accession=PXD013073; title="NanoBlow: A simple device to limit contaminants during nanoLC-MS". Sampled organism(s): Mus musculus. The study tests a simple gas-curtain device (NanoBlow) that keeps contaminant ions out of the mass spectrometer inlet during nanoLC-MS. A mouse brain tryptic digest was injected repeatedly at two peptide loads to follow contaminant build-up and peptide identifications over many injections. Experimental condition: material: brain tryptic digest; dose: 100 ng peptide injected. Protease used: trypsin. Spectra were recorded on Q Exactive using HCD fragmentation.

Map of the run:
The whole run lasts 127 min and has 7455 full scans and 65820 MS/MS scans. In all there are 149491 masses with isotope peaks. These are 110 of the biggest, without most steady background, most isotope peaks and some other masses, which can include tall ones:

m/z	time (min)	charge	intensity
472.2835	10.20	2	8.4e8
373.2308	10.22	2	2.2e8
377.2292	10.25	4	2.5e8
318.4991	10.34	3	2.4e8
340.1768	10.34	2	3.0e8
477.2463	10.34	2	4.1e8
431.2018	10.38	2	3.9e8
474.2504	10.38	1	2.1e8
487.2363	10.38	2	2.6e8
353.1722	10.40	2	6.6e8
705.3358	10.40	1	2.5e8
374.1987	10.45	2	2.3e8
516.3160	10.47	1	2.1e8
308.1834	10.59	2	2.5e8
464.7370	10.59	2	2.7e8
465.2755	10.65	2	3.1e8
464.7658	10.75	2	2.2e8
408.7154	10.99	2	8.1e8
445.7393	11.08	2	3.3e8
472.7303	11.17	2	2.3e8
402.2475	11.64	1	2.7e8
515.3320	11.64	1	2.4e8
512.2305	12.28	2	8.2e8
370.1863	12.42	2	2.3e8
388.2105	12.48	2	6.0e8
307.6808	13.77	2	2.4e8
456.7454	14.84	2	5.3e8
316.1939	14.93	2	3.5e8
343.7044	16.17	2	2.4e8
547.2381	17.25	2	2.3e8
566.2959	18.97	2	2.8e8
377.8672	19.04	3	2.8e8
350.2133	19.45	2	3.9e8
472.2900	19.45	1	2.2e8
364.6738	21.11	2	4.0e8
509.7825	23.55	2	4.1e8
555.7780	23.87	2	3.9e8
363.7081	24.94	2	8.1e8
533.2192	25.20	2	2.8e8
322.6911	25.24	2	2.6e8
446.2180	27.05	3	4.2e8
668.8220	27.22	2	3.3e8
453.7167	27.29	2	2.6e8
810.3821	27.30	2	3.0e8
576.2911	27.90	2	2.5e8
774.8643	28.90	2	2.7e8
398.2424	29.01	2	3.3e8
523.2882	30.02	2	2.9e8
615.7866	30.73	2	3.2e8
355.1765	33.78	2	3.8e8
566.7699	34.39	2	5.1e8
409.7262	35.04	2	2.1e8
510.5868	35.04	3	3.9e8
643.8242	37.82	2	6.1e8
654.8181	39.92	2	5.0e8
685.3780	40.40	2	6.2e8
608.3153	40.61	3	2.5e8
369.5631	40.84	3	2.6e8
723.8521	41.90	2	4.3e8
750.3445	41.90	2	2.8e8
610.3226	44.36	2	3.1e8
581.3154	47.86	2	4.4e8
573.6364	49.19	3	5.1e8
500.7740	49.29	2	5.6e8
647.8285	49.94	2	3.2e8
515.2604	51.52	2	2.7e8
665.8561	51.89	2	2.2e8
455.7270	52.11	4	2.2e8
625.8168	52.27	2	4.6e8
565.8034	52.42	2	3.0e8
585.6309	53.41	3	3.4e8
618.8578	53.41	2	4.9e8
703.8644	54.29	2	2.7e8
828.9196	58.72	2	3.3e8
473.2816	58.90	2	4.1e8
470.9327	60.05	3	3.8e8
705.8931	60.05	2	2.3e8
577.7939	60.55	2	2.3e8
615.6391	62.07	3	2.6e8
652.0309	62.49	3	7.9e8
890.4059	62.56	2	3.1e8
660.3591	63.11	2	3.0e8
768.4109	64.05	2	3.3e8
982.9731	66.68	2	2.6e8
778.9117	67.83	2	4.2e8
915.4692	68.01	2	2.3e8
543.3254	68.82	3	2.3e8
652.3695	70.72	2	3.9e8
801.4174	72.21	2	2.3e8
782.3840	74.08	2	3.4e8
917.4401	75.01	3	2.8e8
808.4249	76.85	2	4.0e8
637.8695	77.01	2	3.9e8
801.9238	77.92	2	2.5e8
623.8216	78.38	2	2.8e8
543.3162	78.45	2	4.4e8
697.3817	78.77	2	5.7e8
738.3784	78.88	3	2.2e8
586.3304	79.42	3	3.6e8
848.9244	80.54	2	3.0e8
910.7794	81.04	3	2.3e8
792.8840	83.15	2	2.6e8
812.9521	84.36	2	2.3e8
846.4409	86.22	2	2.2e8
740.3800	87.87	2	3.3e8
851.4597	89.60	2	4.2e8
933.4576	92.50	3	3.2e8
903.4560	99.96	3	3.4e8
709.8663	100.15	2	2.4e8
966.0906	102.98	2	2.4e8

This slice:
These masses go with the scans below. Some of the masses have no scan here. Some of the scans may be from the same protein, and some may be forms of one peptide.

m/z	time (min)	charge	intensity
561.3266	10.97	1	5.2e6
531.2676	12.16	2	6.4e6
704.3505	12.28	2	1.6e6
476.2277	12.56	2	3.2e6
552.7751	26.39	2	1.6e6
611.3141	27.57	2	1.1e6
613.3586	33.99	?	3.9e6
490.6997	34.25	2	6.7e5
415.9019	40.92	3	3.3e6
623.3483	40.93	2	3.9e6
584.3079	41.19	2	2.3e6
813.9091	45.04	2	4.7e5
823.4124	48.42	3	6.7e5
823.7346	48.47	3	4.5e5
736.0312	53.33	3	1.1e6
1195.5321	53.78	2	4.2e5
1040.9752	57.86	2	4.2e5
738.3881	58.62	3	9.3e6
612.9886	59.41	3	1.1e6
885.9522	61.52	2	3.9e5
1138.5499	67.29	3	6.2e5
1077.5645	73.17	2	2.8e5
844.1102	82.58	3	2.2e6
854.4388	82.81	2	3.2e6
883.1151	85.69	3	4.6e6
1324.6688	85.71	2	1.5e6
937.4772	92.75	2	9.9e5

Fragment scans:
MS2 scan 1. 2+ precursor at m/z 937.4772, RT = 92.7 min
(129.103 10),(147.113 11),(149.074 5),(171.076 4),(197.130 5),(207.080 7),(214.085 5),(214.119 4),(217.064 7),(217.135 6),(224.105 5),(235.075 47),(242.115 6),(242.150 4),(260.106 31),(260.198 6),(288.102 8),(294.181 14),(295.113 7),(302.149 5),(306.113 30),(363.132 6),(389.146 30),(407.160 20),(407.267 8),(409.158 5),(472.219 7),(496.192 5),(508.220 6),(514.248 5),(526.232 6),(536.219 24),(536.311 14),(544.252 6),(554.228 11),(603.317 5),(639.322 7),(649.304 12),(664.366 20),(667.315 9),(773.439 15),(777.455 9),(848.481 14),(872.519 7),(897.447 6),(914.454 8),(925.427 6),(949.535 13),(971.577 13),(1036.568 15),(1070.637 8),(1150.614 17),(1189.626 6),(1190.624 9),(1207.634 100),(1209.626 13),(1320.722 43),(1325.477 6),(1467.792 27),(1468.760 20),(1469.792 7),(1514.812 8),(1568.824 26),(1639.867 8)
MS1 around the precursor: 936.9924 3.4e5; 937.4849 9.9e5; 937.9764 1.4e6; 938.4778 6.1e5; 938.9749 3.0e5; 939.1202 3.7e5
Proposed peptide: M[Oxidation]SATFIGNSTAIQELFK
Confidence in the match: 99%
Protein: Tubulin beta-4B chain (Tubb4b, P68372) (or a close relative)
Ion assignments:
y1	147.113
y2	294.181
y3	407.267
y4	536.311
y5	664.366
y6	777.455
y7	848.481
y8	949.535
y9	1036.568
y10	1150.614
y11	1207.634
y12	1320.722
y13	1467.792
y14	1568.824
y15	1639.867
b2	235.075
b3	306.113
b4	407.160
b5	554.228
b6	667.315
y1-H2O	129.103
y11-H2O	1189.626
b2-CH4SO	171.076
b2-H2O	217.064
b3-CH4SO	242.115
b3-H2O	288.102
b4-H2O	389.146
b5-H2O	536.219
b6-CH4SO	603.317
b6-H2O	649.304
a2	207.080
a5	526.232
a6	639.322
int(IQ)	242.150

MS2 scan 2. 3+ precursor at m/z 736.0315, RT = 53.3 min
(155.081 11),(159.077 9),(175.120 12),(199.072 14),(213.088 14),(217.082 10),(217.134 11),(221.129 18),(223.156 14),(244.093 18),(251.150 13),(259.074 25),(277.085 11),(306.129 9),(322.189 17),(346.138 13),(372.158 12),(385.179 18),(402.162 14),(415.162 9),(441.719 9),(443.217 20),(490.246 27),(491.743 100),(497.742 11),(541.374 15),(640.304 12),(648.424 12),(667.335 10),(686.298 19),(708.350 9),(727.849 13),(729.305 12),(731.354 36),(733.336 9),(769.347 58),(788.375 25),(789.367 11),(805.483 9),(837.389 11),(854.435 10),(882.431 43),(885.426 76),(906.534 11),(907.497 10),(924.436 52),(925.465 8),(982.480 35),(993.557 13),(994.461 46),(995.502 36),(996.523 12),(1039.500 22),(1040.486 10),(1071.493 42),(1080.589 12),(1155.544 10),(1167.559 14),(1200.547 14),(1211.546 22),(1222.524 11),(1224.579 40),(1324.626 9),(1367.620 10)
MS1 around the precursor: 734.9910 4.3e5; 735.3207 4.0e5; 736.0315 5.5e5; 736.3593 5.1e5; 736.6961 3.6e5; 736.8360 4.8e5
Proposed peptide: HISSSQELLGDGPPGPGSPMSR
Confidence in the match: 99%
Protein: Caskin-1 (Caskin1, Q6P9K8)
Ion assignments:
y1	175.120
y4	490.246
y7	731.354
y8	788.375
y9	885.426
y9²⁺	443.217
y10	982.480
y10²⁺	491.743
y11	1039.500
y13	1211.546
y14	1324.626
b2	251.150
b6	640.304
b7	769.347
b7²⁺	385.179
b8	882.431
b8²⁺	441.719
b11	1167.559
b12	1224.579
a2	223.156
a8	854.435
int(GP)	155.081

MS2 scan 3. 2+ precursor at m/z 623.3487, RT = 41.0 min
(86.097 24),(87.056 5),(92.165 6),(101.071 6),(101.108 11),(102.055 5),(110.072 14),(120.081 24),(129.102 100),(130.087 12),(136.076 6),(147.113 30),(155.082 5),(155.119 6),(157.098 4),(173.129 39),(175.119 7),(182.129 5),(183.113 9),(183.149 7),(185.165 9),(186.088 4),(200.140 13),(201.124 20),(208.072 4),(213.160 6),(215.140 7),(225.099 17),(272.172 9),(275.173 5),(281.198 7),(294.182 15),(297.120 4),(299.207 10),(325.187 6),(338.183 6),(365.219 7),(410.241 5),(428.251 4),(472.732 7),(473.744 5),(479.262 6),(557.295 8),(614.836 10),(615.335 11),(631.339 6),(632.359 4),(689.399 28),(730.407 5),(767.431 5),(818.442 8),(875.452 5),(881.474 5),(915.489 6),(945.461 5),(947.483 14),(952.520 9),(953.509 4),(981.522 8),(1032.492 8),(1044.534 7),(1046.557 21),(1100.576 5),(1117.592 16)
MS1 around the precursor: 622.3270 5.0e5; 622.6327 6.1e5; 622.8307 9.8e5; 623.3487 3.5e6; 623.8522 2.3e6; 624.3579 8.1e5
Proposed peptide: KAVEEPLNAFK
Confidence in the match: 99%
Protein: Leukocyte surface antigen CD47 (Cd47, A0A2R8W6P0)
Ion assignments:
y1	147.113
y2	294.182
y3	365.219
y4	479.262
y6	689.399
y7	818.442
y8	947.483
y9	1046.557
y10	1117.592
b2	200.140
b3	299.207
b4	428.251
b5	557.295
b7	767.431
b8	881.474
b9	952.520
y1-H2O	129.102
y1-NH3	130.087
b2-H2O	182.129
b2-NH3	183.113
b3-H2O	281.198
b4-H2O	410.241
a1	101.108
p-NH3²⁺	614.836
int(NA)	186.088
int(PLN)	325.187
imm. L/I	86.097
imm. N	87.056
imm. E	102.055
imm. F	120.081
p-NH3²⁺ M+1	615.335

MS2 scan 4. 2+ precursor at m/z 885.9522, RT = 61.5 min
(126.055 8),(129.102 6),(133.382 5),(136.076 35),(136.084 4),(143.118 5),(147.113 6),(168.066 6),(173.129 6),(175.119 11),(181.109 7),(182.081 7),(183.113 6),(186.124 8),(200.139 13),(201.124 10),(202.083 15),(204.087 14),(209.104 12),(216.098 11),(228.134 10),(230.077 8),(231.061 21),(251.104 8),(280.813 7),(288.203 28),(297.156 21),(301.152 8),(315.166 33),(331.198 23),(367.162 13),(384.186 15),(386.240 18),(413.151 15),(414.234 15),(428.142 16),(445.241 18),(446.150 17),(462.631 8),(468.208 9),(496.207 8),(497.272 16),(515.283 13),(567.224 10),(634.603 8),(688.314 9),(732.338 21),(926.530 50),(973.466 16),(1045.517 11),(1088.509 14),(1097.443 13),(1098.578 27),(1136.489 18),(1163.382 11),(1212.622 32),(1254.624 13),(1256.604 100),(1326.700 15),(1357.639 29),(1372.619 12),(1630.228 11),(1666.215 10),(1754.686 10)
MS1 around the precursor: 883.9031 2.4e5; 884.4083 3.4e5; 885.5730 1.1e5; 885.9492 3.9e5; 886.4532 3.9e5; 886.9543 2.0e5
Proposed peptide: ISNVTPADAGIYYC[Carbamidomethyl]VK
Confidence in the match: 99%
Protein: Tyrosine-protein phosphatase non-receptor type substrate 1 (Sirpa, P97797)
Ion assignments:
y1	147.113
y5	732.338
y9	1088.509
y11	1256.604
y12	1357.639
b2	201.124
b3	315.166
b4	414.234
b5	515.283
y1-H2O	129.102
b2-H2O	183.113
b3-H2O	297.156
b5-H2O	497.272
a2	173.129
a4	386.240
int(SNV)	301.152
imm. Y	136.076

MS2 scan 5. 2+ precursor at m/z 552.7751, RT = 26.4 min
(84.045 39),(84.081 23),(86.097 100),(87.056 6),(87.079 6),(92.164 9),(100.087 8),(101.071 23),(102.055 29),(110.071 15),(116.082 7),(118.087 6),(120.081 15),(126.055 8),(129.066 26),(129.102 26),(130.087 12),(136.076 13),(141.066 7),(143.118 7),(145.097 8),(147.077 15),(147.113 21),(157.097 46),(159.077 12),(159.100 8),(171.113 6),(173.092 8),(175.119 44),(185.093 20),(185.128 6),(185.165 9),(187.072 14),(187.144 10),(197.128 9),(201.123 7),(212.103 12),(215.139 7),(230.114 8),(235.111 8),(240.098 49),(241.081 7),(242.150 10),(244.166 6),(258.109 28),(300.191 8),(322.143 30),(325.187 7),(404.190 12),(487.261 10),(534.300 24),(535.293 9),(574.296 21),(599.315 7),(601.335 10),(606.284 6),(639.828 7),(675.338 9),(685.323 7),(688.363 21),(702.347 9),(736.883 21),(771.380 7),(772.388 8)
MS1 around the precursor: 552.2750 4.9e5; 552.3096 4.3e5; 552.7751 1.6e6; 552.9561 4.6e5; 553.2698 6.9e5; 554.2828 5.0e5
Proposed peptide: QELYHMQR
Confidence in the match: 25%
Competing matches: VGMESLSPER - 15%; QELC[Carbamidomethyl]LQASR - 10%
Protein: Cilia- and flagella-associated protein 58 (Cfap58, B2RW38), if the peptide is right
Ion assignments, taking the likeliest candidate:
y1	175.119
b2	258.109
b2-H2O	240.098
b2-NH3	241.081
a1	101.071
a2	230.114
imm. E-H2O	84.045
imm. L/I	86.097
imm. E	102.055
imm. H	110.071
imm. Y	136.076

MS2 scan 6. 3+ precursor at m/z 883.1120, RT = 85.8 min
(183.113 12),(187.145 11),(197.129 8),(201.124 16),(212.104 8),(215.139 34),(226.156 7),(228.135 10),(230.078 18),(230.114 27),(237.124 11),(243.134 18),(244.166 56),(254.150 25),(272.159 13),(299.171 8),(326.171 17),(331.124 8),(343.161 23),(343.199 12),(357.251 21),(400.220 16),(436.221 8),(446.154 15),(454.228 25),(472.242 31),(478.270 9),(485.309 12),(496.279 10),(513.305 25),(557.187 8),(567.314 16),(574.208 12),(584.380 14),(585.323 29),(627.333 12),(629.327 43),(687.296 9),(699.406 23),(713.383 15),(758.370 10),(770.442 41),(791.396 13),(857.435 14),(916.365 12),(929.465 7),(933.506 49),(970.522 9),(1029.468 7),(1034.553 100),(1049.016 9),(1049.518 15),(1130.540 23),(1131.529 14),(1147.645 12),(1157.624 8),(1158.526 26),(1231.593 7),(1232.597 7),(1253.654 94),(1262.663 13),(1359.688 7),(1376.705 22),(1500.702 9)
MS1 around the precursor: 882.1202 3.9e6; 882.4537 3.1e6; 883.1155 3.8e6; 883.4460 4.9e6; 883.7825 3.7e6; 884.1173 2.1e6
Proposed peptide: EITQIQDTNDINDITYADLNLPK
Confidence in the match: 99%
Protein: a variant or close relative of Tyrosine-protein phosphatase non-receptor type substrate 1 (Sirpa, P97797)
Ion assignments:
y2	244.166
y3	357.251
y5	584.380
y6	699.406
y7	770.442
y8	933.506
y9	1034.553
y10	1147.645
y11	1262.663
y12	1376.705
b2	243.134
b4	472.242
b5	585.323
b6	713.383
b8	929.465
b10	1158.526
y2-H2O	226.156
y12-NH3	1359.688
b3-H2O	326.171
b4-H2O	454.228
b5-H2O	567.314
a2	215.139
a10	1130.540
int(TQ-H2O)	212.104
int(IN)	228.135
int(ND)	230.078
int(TQ)	230.114
int(DTN)	331.124
int(NDI)	343.161
int(ITQ)	343.199
int(DTND)	446.154

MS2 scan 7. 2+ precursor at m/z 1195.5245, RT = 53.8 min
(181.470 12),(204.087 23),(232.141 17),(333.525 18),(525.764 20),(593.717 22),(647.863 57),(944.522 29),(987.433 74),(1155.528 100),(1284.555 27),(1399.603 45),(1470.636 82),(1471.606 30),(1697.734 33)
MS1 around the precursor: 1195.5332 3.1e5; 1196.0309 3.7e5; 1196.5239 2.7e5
Proposed peptide: SSSAMASANLADEPAPDVEAEDGR
Confidence in the match: 90%
Protein: Caskin-1 (Caskin1, Q6P9K8)
Ion assignments:
y2	232.141
y9	987.433
y11	1155.528
y12	1284.555
y13	1399.603
y14	1470.636
y16	1697.734

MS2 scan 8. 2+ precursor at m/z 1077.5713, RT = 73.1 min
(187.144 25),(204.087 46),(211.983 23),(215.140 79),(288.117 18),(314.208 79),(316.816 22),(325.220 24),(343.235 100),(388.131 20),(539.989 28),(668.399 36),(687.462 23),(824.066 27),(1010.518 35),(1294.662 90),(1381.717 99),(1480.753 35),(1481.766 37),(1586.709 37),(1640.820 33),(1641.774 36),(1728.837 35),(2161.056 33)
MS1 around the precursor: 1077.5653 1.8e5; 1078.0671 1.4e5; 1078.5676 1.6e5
Proposed peptide: TLVLSC[Carbamidomethyl]VSPDNVNSPEVPVK
Confidence in the match: 90%
Protein: Plexin-A4 (Plxna4, Q80UG2)
Ion assignments:
y3	343.235
y6	668.399
y12	1294.662
y13	1381.717
y14	1480.753
y15	1640.820
b2	215.140
b3	314.208
a2	187.144
y14 M+1	1481.766

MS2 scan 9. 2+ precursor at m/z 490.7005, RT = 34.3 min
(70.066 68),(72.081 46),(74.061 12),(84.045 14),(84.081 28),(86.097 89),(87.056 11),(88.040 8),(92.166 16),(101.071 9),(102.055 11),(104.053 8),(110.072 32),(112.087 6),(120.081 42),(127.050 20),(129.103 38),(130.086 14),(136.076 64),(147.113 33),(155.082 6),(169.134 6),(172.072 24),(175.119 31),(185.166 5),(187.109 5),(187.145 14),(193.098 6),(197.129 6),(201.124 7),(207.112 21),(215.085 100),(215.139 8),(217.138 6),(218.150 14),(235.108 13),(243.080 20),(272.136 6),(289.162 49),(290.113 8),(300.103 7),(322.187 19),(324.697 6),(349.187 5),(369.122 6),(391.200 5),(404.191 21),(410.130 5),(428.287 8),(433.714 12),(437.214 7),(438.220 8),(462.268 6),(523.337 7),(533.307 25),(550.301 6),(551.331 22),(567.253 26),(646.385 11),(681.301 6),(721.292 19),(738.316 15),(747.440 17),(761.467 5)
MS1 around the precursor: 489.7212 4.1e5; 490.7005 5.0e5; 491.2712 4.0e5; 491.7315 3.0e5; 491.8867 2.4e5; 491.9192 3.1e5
Proposed peptide: C[Pyro-carbamidomethyl]VGNYDNR
Confidence in the match: 75%
Protein: cAMP-dependent protein kinase type II-beta regulatory subunit (Prkar2b, P31324), if the peptide is right
Ion assignments:
y1	175.119
y2	289.162
y3	404.191
y4	567.253
y5	681.301
y6	738.316
b2	243.080
b3	300.103
y2-NH3	272.136
y6-NH3	721.292
a2	215.085
imm. V	72.081
imm. N	87.056
imm. D	88.040
imm. R-NH3	112.087
imm. Y	136.076

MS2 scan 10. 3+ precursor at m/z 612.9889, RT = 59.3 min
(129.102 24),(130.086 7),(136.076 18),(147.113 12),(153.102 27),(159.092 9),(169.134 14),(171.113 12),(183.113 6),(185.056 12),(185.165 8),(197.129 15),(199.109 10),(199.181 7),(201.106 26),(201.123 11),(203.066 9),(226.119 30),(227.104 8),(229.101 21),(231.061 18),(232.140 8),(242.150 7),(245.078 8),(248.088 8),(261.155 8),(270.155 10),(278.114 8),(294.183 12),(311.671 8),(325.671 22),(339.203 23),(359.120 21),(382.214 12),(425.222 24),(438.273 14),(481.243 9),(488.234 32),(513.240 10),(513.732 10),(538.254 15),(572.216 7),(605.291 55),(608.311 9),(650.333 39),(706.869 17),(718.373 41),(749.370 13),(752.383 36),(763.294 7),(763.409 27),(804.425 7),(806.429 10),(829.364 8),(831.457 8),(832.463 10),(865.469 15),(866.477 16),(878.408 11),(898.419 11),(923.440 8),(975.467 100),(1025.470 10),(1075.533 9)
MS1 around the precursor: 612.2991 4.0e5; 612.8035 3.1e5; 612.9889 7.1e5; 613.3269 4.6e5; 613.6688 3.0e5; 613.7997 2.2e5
Proposed peptide: PMPVPQLVPETEDEKK
Confidence in the match: 99%
Protein: Cytosolic acyl coenzyme A thioester hydrolase (Acot7, Q91V12)
Ion assignments:
y1	147.113
y6	749.370
y7	878.408
y8	975.467
y8²⁺	488.234
y12²⁺	706.869
b2	229.101
b4	425.222
b6	650.333
b7	763.409
y1-H2O	129.102
y1-NH3	130.086
a2	201.106
int(PVP)	294.183
int(PQL)	339.203
int(VPQL)	438.273
int(PETED)	572.216

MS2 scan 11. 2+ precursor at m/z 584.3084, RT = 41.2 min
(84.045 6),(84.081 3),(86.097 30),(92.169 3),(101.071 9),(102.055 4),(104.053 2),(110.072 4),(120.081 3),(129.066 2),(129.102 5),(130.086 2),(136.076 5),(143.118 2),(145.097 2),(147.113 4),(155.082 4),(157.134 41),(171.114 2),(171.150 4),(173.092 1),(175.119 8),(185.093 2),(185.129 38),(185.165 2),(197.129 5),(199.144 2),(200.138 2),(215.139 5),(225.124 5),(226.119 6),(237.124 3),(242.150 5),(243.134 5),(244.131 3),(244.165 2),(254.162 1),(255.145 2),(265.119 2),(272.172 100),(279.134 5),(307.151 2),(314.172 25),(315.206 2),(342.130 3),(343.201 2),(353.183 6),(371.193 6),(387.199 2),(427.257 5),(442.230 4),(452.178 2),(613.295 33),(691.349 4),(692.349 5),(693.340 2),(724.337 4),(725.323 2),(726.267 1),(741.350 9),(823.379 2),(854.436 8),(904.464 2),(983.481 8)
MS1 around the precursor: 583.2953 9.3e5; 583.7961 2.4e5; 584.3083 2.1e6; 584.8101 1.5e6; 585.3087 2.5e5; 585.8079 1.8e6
Proposed peptide: AIELQPEDPR
Confidence in the match: 99%
Protein: Regulator of microtubule dynamics protein 3 (Rmdn3, Q3UJU9)
Ion assignments:
y1	175.119
y2	272.172
y3	387.199
y5	613.295
y5²⁺	307.151
y6	741.350
y7	854.436
y8	983.481
b2	185.129
b3	314.172
b4	427.257
y2-H2O	254.162
y2-NH3	255.145
a2	157.134
int(IE-CO)	215.139
int(IE-H2O)	225.124
int(QP)	226.119
int(LQ)	242.150
int(IE)	243.134
int(PED)	342.130
int(ELQ-H2O)	353.183
int(ELQ)	371.193
imm. E-H2O	84.045
imm. L/I	86.097
imm. Q	101.071
imm. E	102.055

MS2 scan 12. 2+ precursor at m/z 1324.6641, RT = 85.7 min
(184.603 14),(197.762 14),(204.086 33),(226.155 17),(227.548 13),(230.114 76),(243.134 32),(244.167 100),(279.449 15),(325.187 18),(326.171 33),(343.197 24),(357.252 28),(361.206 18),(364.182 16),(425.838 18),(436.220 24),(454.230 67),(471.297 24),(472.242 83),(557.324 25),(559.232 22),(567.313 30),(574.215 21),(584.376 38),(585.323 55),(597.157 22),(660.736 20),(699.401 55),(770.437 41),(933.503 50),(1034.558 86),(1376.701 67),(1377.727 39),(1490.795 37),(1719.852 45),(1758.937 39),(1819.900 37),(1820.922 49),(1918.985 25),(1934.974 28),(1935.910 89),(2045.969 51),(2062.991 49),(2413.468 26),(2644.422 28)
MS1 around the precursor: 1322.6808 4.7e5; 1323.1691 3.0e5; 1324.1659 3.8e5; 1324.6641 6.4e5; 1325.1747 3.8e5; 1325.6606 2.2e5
Proposed peptide: EITQIQDTNDINDITYADLNLPK picked at isotope +1
Confidence in the match: 80%
Competing matches: EITQIQDTN[Deamidated]DINDITYADLNLPK - 5%
Protein: a variant or close relative of Tyrosine-protein phosphatase non-receptor type substrate 1 (Sirpa, P97797)
Ion assignments, taking the likeliest candidate:
y2	244.167
y3	357.252
y4	471.297
y5	584.376
y6	699.401
y7	770.437
y8	933.503
y9	1034.558
y12	1376.701
y16	1819.900
y18	2062.991
b2	243.134
b4	472.242
b5	585.323
y2-H2O	226.155
b3-H2O	326.171
b4-H2O	454.230
b5-H2O	567.313
b18-H2O	2045.969
int(TQ)	230.114
int(NLP)	325.187
int(ITQ)	343.197

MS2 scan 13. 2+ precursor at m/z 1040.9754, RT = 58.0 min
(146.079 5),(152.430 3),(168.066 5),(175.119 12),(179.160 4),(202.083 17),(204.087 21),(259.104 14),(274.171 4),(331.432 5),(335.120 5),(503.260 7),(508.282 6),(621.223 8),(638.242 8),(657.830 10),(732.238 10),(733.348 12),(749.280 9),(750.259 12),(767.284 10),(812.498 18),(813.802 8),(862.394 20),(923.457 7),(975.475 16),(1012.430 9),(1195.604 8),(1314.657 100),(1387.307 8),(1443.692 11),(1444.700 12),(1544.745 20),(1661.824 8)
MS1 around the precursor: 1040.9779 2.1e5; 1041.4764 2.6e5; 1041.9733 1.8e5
Proposed peptide: NSGYDTEPEIIEETNVDR
Confidence in the match: 99%
Protein: RIKEN cDNA D430041D05 gene (D430041D05Rik, A0A2R8VKG2)
Ion assignments:
y1	175.119
y4	503.260
y6	733.348
y7	862.394
y8	975.475
y11	1314.657
y11²⁺	657.830
y12	1443.692
y13	1544.745
b2	202.083
b3	259.104
b6	638.242
b7	767.284
b6-NH3	621.223
b7-H2O	749.280
b7-NH3	750.259
y12 M+1	1444.700

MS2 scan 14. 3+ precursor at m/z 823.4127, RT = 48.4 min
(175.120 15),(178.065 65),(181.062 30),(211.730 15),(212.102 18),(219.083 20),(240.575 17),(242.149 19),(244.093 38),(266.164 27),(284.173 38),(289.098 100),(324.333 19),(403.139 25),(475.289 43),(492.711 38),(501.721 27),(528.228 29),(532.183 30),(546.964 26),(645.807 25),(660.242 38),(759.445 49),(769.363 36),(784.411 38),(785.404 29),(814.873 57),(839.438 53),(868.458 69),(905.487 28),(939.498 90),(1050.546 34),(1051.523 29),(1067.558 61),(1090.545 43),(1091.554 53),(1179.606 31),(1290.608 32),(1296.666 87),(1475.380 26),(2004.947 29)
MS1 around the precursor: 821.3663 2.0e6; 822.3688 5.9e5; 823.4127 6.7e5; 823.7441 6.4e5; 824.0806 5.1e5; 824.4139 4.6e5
Proposed peptide: C[Carbamidomethyl]QNEQLQTAVTQQASQIQQHK
Confidence in the match: 99%
Protein: General vesicular transport factor p115 (Uso1, Q9Z1Z0)
Ion assignments:
y2	284.173
y7	868.458
y8	939.498
y9	1067.558
y11	1296.666
y14²⁺	784.411
y19²⁺	1090.545
b2	289.098
b3	403.139
b4	532.183
b5	660.242
y9-NH3	1050.546
y15-H2O²⁺	839.438
int(QL)	242.149
int(NE)	244.093

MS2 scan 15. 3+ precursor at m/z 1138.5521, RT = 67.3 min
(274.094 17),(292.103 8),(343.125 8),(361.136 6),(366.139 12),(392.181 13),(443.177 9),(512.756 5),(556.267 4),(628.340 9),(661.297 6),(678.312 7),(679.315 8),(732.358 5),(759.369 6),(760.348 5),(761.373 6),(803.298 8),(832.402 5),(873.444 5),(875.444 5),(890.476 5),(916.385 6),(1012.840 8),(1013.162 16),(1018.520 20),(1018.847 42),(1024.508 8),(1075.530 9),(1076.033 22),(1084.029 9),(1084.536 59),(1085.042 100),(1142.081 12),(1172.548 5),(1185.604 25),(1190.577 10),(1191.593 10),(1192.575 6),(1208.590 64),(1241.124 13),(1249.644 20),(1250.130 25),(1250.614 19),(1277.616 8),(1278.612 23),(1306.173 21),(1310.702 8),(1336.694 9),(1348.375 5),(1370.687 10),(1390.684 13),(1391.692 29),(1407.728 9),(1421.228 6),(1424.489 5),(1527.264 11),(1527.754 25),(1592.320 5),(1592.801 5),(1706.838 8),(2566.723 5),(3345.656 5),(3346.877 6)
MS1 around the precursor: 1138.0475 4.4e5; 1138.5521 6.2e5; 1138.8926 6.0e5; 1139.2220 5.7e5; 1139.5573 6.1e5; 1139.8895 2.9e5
Proposed peptide: GSSEPDTEIQSGGGTEVYVLAKPSPPEVSGPADR
Confidence in the match: 90%
Protein: Tyrosine-protein phosphatase non-receptor type substrate 1 (Sirpa, P97797)
Ion assignments:
y10	1024.508
y10²⁺	512.756
y11²⁺	556.267
y12	1208.590
y13	1336.694
y14	1407.728
y21²⁺	1085.042
y23²⁺	1142.081
y24²⁺	1185.604
y25²⁺	1249.644
y26²⁺	1306.173
y27²⁺	1370.687
y28²⁺	1421.228
y30²⁺	1527.264
b4	361.136
b8	803.298
b9	916.385
y12-H2O	1190.577
y14-NH3	1390.684
y25-NH3²⁺	1241.124
b4-H2O	343.125
int(EVY)	392.181
int(EPDT)	443.177
y30²⁺ M+1	1527.754

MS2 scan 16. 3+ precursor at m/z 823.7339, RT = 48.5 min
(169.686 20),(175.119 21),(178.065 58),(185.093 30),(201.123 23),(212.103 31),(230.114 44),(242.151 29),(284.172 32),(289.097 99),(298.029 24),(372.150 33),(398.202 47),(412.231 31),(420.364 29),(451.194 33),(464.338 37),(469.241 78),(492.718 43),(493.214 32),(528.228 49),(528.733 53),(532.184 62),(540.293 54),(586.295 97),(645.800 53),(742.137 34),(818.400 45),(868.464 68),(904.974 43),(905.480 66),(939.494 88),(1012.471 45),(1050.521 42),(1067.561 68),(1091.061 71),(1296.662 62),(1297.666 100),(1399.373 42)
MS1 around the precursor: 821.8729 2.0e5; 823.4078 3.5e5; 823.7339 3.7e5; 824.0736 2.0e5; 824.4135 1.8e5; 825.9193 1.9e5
Proposed peptide: C[Carbamidomethyl]QNEQLQ[Deamidated]TAVTQQASQIQQHK
Confidence in the match: 45%
Competing matches: C[Carbamidomethyl]QNEQLQTAVTQ[Deamidated]QASQIQQHK - 30%; C[Carbamidomethyl]QNEQLQTAVTQQASQIQQHK picked at isotope +1 - 5%; C[Carbamidomethyl]QNEQ[Deamidated]LQTAVTQQASQIQQHK - 5%
Protein: General vesicular transport factor p115 (Uso1, Q9Z1Z0)
Ion assignments, taking the likeliest candidate:
y2	284.172
y3	412.231
y4	540.293
y7	868.464
y8	939.494
y9	1067.561
y11	1296.662
y16²⁺	905.480
y19²⁺	1091.061
b2	289.097
b4	532.184
int(QNE)	372.150

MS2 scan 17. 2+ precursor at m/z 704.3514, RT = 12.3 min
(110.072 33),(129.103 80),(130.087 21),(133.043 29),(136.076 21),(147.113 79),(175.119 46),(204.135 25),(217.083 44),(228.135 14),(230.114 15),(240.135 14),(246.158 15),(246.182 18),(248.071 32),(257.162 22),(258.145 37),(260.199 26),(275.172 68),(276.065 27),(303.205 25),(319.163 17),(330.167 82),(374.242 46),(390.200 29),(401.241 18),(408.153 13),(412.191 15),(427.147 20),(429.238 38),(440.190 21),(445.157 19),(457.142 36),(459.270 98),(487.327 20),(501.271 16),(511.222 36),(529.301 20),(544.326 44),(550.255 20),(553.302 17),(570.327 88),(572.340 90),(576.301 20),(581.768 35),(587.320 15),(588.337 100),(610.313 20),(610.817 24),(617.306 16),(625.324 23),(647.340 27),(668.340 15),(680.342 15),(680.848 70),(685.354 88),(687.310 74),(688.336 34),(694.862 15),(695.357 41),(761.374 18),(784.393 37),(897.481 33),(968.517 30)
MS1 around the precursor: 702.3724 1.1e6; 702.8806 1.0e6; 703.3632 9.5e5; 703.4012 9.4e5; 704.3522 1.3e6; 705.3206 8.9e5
Proposed peptide: STGGHALHAGSEGVK
Confidence in the match: 99%
Protein: Caskin-1 (Caskin1, Q6P9K8)
Ion assignments:
y1	147.113
y2	246.182
y3	303.205
y6	576.301
y7	647.340
y8	784.393
y9	897.481
y10	968.517
y13²⁺	610.313
b5	440.190
b6	511.222
b8	761.374
b13²⁺	581.768
y1-H2O	129.103
y1-NH3	130.087
y5-H2O	501.271
p-H2O²⁺	695.357
imm. H	110.072
y13²⁺ M+1	610.817

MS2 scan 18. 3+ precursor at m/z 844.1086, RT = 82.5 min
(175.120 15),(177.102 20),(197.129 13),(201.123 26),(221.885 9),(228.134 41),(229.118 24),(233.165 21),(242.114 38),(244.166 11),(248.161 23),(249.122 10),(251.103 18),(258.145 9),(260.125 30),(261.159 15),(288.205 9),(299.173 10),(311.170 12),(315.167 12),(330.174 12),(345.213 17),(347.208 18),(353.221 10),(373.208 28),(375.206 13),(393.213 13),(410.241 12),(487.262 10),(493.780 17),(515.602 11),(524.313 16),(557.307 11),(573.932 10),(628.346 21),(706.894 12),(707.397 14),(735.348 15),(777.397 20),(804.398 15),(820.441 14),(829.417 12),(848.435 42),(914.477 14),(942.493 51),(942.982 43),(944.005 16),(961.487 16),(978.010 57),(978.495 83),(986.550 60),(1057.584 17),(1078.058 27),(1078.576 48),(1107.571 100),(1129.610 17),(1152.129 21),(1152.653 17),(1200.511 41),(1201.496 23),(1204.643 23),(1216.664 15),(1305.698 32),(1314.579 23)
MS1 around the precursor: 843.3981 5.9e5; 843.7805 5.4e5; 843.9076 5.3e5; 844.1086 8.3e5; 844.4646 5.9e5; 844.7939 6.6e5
Proposed peptide: GLGFSIAGGIGN[Deamidated]QHIPGDNSIYITK
Confidence in the match: 55%
Competing matches: GLGFSIAGGIGNQ[Deamidated]HIPGDNSIYITK - 30%
Protein: Disks large homolog 3 (Dlg3, P70175)
Ion assignments, taking the likeliest candidate:
y2	248.161
y4	524.313
y10	1107.571
y15²⁺	829.417
y17²⁺	914.477
y18²⁺	942.982
y19²⁺	978.495
y21²⁺	1078.576
b3	228.134
b4	375.206
y6-NH3	707.397
b6-H2O	557.307
b7-H2O	628.346
a4	347.208
int(IAGG)	299.173
int(NSI)	315.167

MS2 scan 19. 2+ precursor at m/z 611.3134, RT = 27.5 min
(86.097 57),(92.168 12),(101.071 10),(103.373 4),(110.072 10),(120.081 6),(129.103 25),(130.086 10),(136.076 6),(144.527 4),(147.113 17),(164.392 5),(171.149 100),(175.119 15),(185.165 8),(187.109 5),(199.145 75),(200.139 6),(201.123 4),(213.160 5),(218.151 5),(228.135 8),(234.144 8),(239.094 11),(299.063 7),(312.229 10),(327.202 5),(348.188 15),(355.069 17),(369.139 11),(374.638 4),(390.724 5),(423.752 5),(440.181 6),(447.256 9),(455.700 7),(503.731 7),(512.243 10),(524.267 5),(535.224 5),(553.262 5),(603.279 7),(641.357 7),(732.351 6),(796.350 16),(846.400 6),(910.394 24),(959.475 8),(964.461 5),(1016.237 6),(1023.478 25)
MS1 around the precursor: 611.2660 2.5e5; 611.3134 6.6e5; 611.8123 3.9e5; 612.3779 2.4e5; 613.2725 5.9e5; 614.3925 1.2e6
Proposed peptide: VVLNSM[Oxidation]DVNSK
Confidence in the match: 99%
Protein: Tyrosine-protein phosphatase non-receptor type substrate 1 (Sirpa, P97797)
Ion assignments:
y1	147.113
y2	234.144
y3	348.188
y4	447.256
y7	796.350
y8	910.394
y8²⁺	455.700
y9	1023.478
y9²⁺	512.243
b2	199.145
b3	312.229
y1-H2O	129.103
y1-NH3	130.086
y7-CH4SO	732.351
y8-CH4SO	846.400
y9-CH4SO	959.475
y9-NH3²⁺	503.731
y10-NH3²⁺	553.262
a2	171.149
int(VL-CO)	185.165
int(LN-CO)	200.139
int(VL)	213.160
int(LN)	228.135
int(VLN)	327.202
imm. L/I	86.097

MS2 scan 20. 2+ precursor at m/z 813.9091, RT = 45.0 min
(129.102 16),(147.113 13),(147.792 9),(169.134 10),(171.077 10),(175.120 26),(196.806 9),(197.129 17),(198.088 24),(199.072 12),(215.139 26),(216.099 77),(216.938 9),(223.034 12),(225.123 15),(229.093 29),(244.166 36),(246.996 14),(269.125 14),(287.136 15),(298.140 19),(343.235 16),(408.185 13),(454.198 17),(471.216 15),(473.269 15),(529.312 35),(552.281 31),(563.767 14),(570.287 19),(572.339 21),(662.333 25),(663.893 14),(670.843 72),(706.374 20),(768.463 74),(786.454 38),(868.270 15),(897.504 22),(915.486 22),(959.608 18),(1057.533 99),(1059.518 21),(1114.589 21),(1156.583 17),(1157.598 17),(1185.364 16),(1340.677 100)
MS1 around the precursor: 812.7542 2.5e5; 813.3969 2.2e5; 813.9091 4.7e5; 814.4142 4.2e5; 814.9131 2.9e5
Proposed peptide: NTAPEAQESGLPSGLR
Confidence in the match: 90%
Protein: Ankyrin repeat domain 34A (Ankrd34a, B2RW11)
Ion assignments:
y1	175.120
y5	529.312
y8	786.454
y9	915.486
y11	1114.589
y13	1340.677
y13²⁺	670.843
y14²⁺	706.374
b2	216.099
b3	287.136
y13-NH3²⁺	662.333
b2-H2O	198.088
b2-NH3	199.072
b3-H2O	269.125
int(APE)	298.140

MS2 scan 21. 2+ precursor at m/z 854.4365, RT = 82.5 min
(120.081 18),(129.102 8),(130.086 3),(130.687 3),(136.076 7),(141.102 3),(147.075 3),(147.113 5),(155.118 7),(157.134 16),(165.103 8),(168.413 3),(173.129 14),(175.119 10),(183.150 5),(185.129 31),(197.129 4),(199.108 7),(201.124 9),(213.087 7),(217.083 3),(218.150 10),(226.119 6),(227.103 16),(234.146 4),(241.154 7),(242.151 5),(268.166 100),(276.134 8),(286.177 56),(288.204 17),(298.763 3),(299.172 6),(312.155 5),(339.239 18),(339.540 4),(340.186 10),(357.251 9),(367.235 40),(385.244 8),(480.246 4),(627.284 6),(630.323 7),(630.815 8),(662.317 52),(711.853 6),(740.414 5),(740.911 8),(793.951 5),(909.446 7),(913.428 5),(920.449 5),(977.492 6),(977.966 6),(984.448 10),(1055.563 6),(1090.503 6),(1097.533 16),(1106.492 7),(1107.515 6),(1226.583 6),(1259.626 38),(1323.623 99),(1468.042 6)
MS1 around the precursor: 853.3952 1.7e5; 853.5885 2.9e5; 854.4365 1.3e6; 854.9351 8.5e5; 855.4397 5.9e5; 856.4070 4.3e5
Proposed peptide: no peptide assigned

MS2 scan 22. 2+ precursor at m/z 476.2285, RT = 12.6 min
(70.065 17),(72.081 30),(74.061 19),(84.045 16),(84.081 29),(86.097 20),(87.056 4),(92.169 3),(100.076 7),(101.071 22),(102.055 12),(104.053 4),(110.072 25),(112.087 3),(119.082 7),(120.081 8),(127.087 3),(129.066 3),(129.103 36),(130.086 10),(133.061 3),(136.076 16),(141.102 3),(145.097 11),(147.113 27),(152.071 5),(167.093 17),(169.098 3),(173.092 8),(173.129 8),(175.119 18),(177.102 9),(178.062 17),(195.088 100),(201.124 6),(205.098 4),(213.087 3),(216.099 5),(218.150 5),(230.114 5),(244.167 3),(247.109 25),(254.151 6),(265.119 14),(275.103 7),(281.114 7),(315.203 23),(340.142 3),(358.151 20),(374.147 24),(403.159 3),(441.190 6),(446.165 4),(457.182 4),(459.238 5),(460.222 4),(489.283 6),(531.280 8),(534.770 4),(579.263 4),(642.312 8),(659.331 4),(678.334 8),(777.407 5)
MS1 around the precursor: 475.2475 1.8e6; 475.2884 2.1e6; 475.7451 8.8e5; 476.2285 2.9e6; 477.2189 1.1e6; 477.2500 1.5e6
Proposed peptide: EYQTDPAK
Confidence in the match: 99%
Protein: Protein unc-13 homolog A (Unc13a, Q4KUS2)
Ion assignments:
y1	147.113
y2	218.150
y3	315.203
y5	531.280
y6	659.331
y1-H2O	129.103
y1-NH3	130.086
y2-NH3	201.124
y6-NH3	642.312
b2-H2O	275.103
b3-H2O	403.159
a1	102.055
a2	265.119
imm. P	70.065
imm. T	74.061
imm. E-H2O	84.045
imm. K-NH3	84.081
imm. Q	101.071
imm. Y	136.076

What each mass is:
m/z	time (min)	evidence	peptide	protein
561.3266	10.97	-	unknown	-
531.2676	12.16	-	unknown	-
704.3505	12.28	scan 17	STGGHALHAGSEGVK	Caskin1
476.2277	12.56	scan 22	EYQTDPAK	Unc13a
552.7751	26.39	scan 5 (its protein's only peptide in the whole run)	QELYHMQR (only a guess)	Cfap58, if the peptide is right (rests on one peptide)
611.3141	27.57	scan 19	VVLNSM[Oxidation]DVNSK	Sirpa
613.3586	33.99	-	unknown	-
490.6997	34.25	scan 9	C[Pyro-carbamidomethyl]VGNYDNR (uncertain)	Prkar2b, if the peptide is right
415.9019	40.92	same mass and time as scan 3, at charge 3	KAVEEPLNAFK	Cd47
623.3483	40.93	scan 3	KAVEEPLNAFK	Cd47
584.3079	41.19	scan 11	AIELQPEDPR	Rmdn3
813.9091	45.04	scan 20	NTAPEAQESGLPSGLR	Ankrd34a
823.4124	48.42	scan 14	C[Carbamidomethyl]QNEQLQTAVTQQASQIQQHK	Uso1
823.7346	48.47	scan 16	C[Carbamidomethyl]QNEQLQ[Deamidated]TAVTQQASQIQQHK (modification uncertain)	Uso1
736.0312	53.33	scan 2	HISSSQELLGDGPPGPGSPMSR	Caskin1
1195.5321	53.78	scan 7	SSSAMASANLADEPAPDVEAEDGR	Caskin1
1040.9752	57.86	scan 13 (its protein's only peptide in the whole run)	NSGYDTEPEIIEETNVDR	RIKEN cDNA D430041D05 gene (A0A2R8VKG2) (rests on one peptide)
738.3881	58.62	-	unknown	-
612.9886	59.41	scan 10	PMPVPQLVPETEDEKK	Acot7
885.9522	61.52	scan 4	ISNVTPADAGIYYC[Carbamidomethyl]VK	Sirpa
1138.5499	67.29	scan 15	GSSEPDTEIQSGGGTEVYVLAKPSPPEVSGPADR	Sirpa
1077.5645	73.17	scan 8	TLVLSC[Carbamidomethyl]VSPDNVNSPEVPVK	Plxna4
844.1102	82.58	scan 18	GLGFSIAGGIGN[Deamidated]QHIPGDNSIYITK (site uncertain)	Dlg3
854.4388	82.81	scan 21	unknown	-
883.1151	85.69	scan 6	EITQIQDTNDINDITYADLNLPK	a variant or close relative of Sirpa
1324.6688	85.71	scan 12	EITQIQDTNDINDITYADLNLPK picked at isotope +1 (uncertain)	a variant or close relative of Sirpa
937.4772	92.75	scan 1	M[Oxidation]SATFIGNSTAIQELFK	Tubb4b (or a close relative)

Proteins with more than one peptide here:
- Scans 2, 7 and 17: 3 peptides of Caskin-1 (Caskin1, Q6P9K8). These scans cover residues 399-413, 706-727 and 955-978 of its 1431 residues.
- Scans 4, 6, 12, 15 and 19: 4 peptides of Tyrosine-protein phosphatase non-receptor type substrate 1 (Sirpa, P97797) or of its close relatives.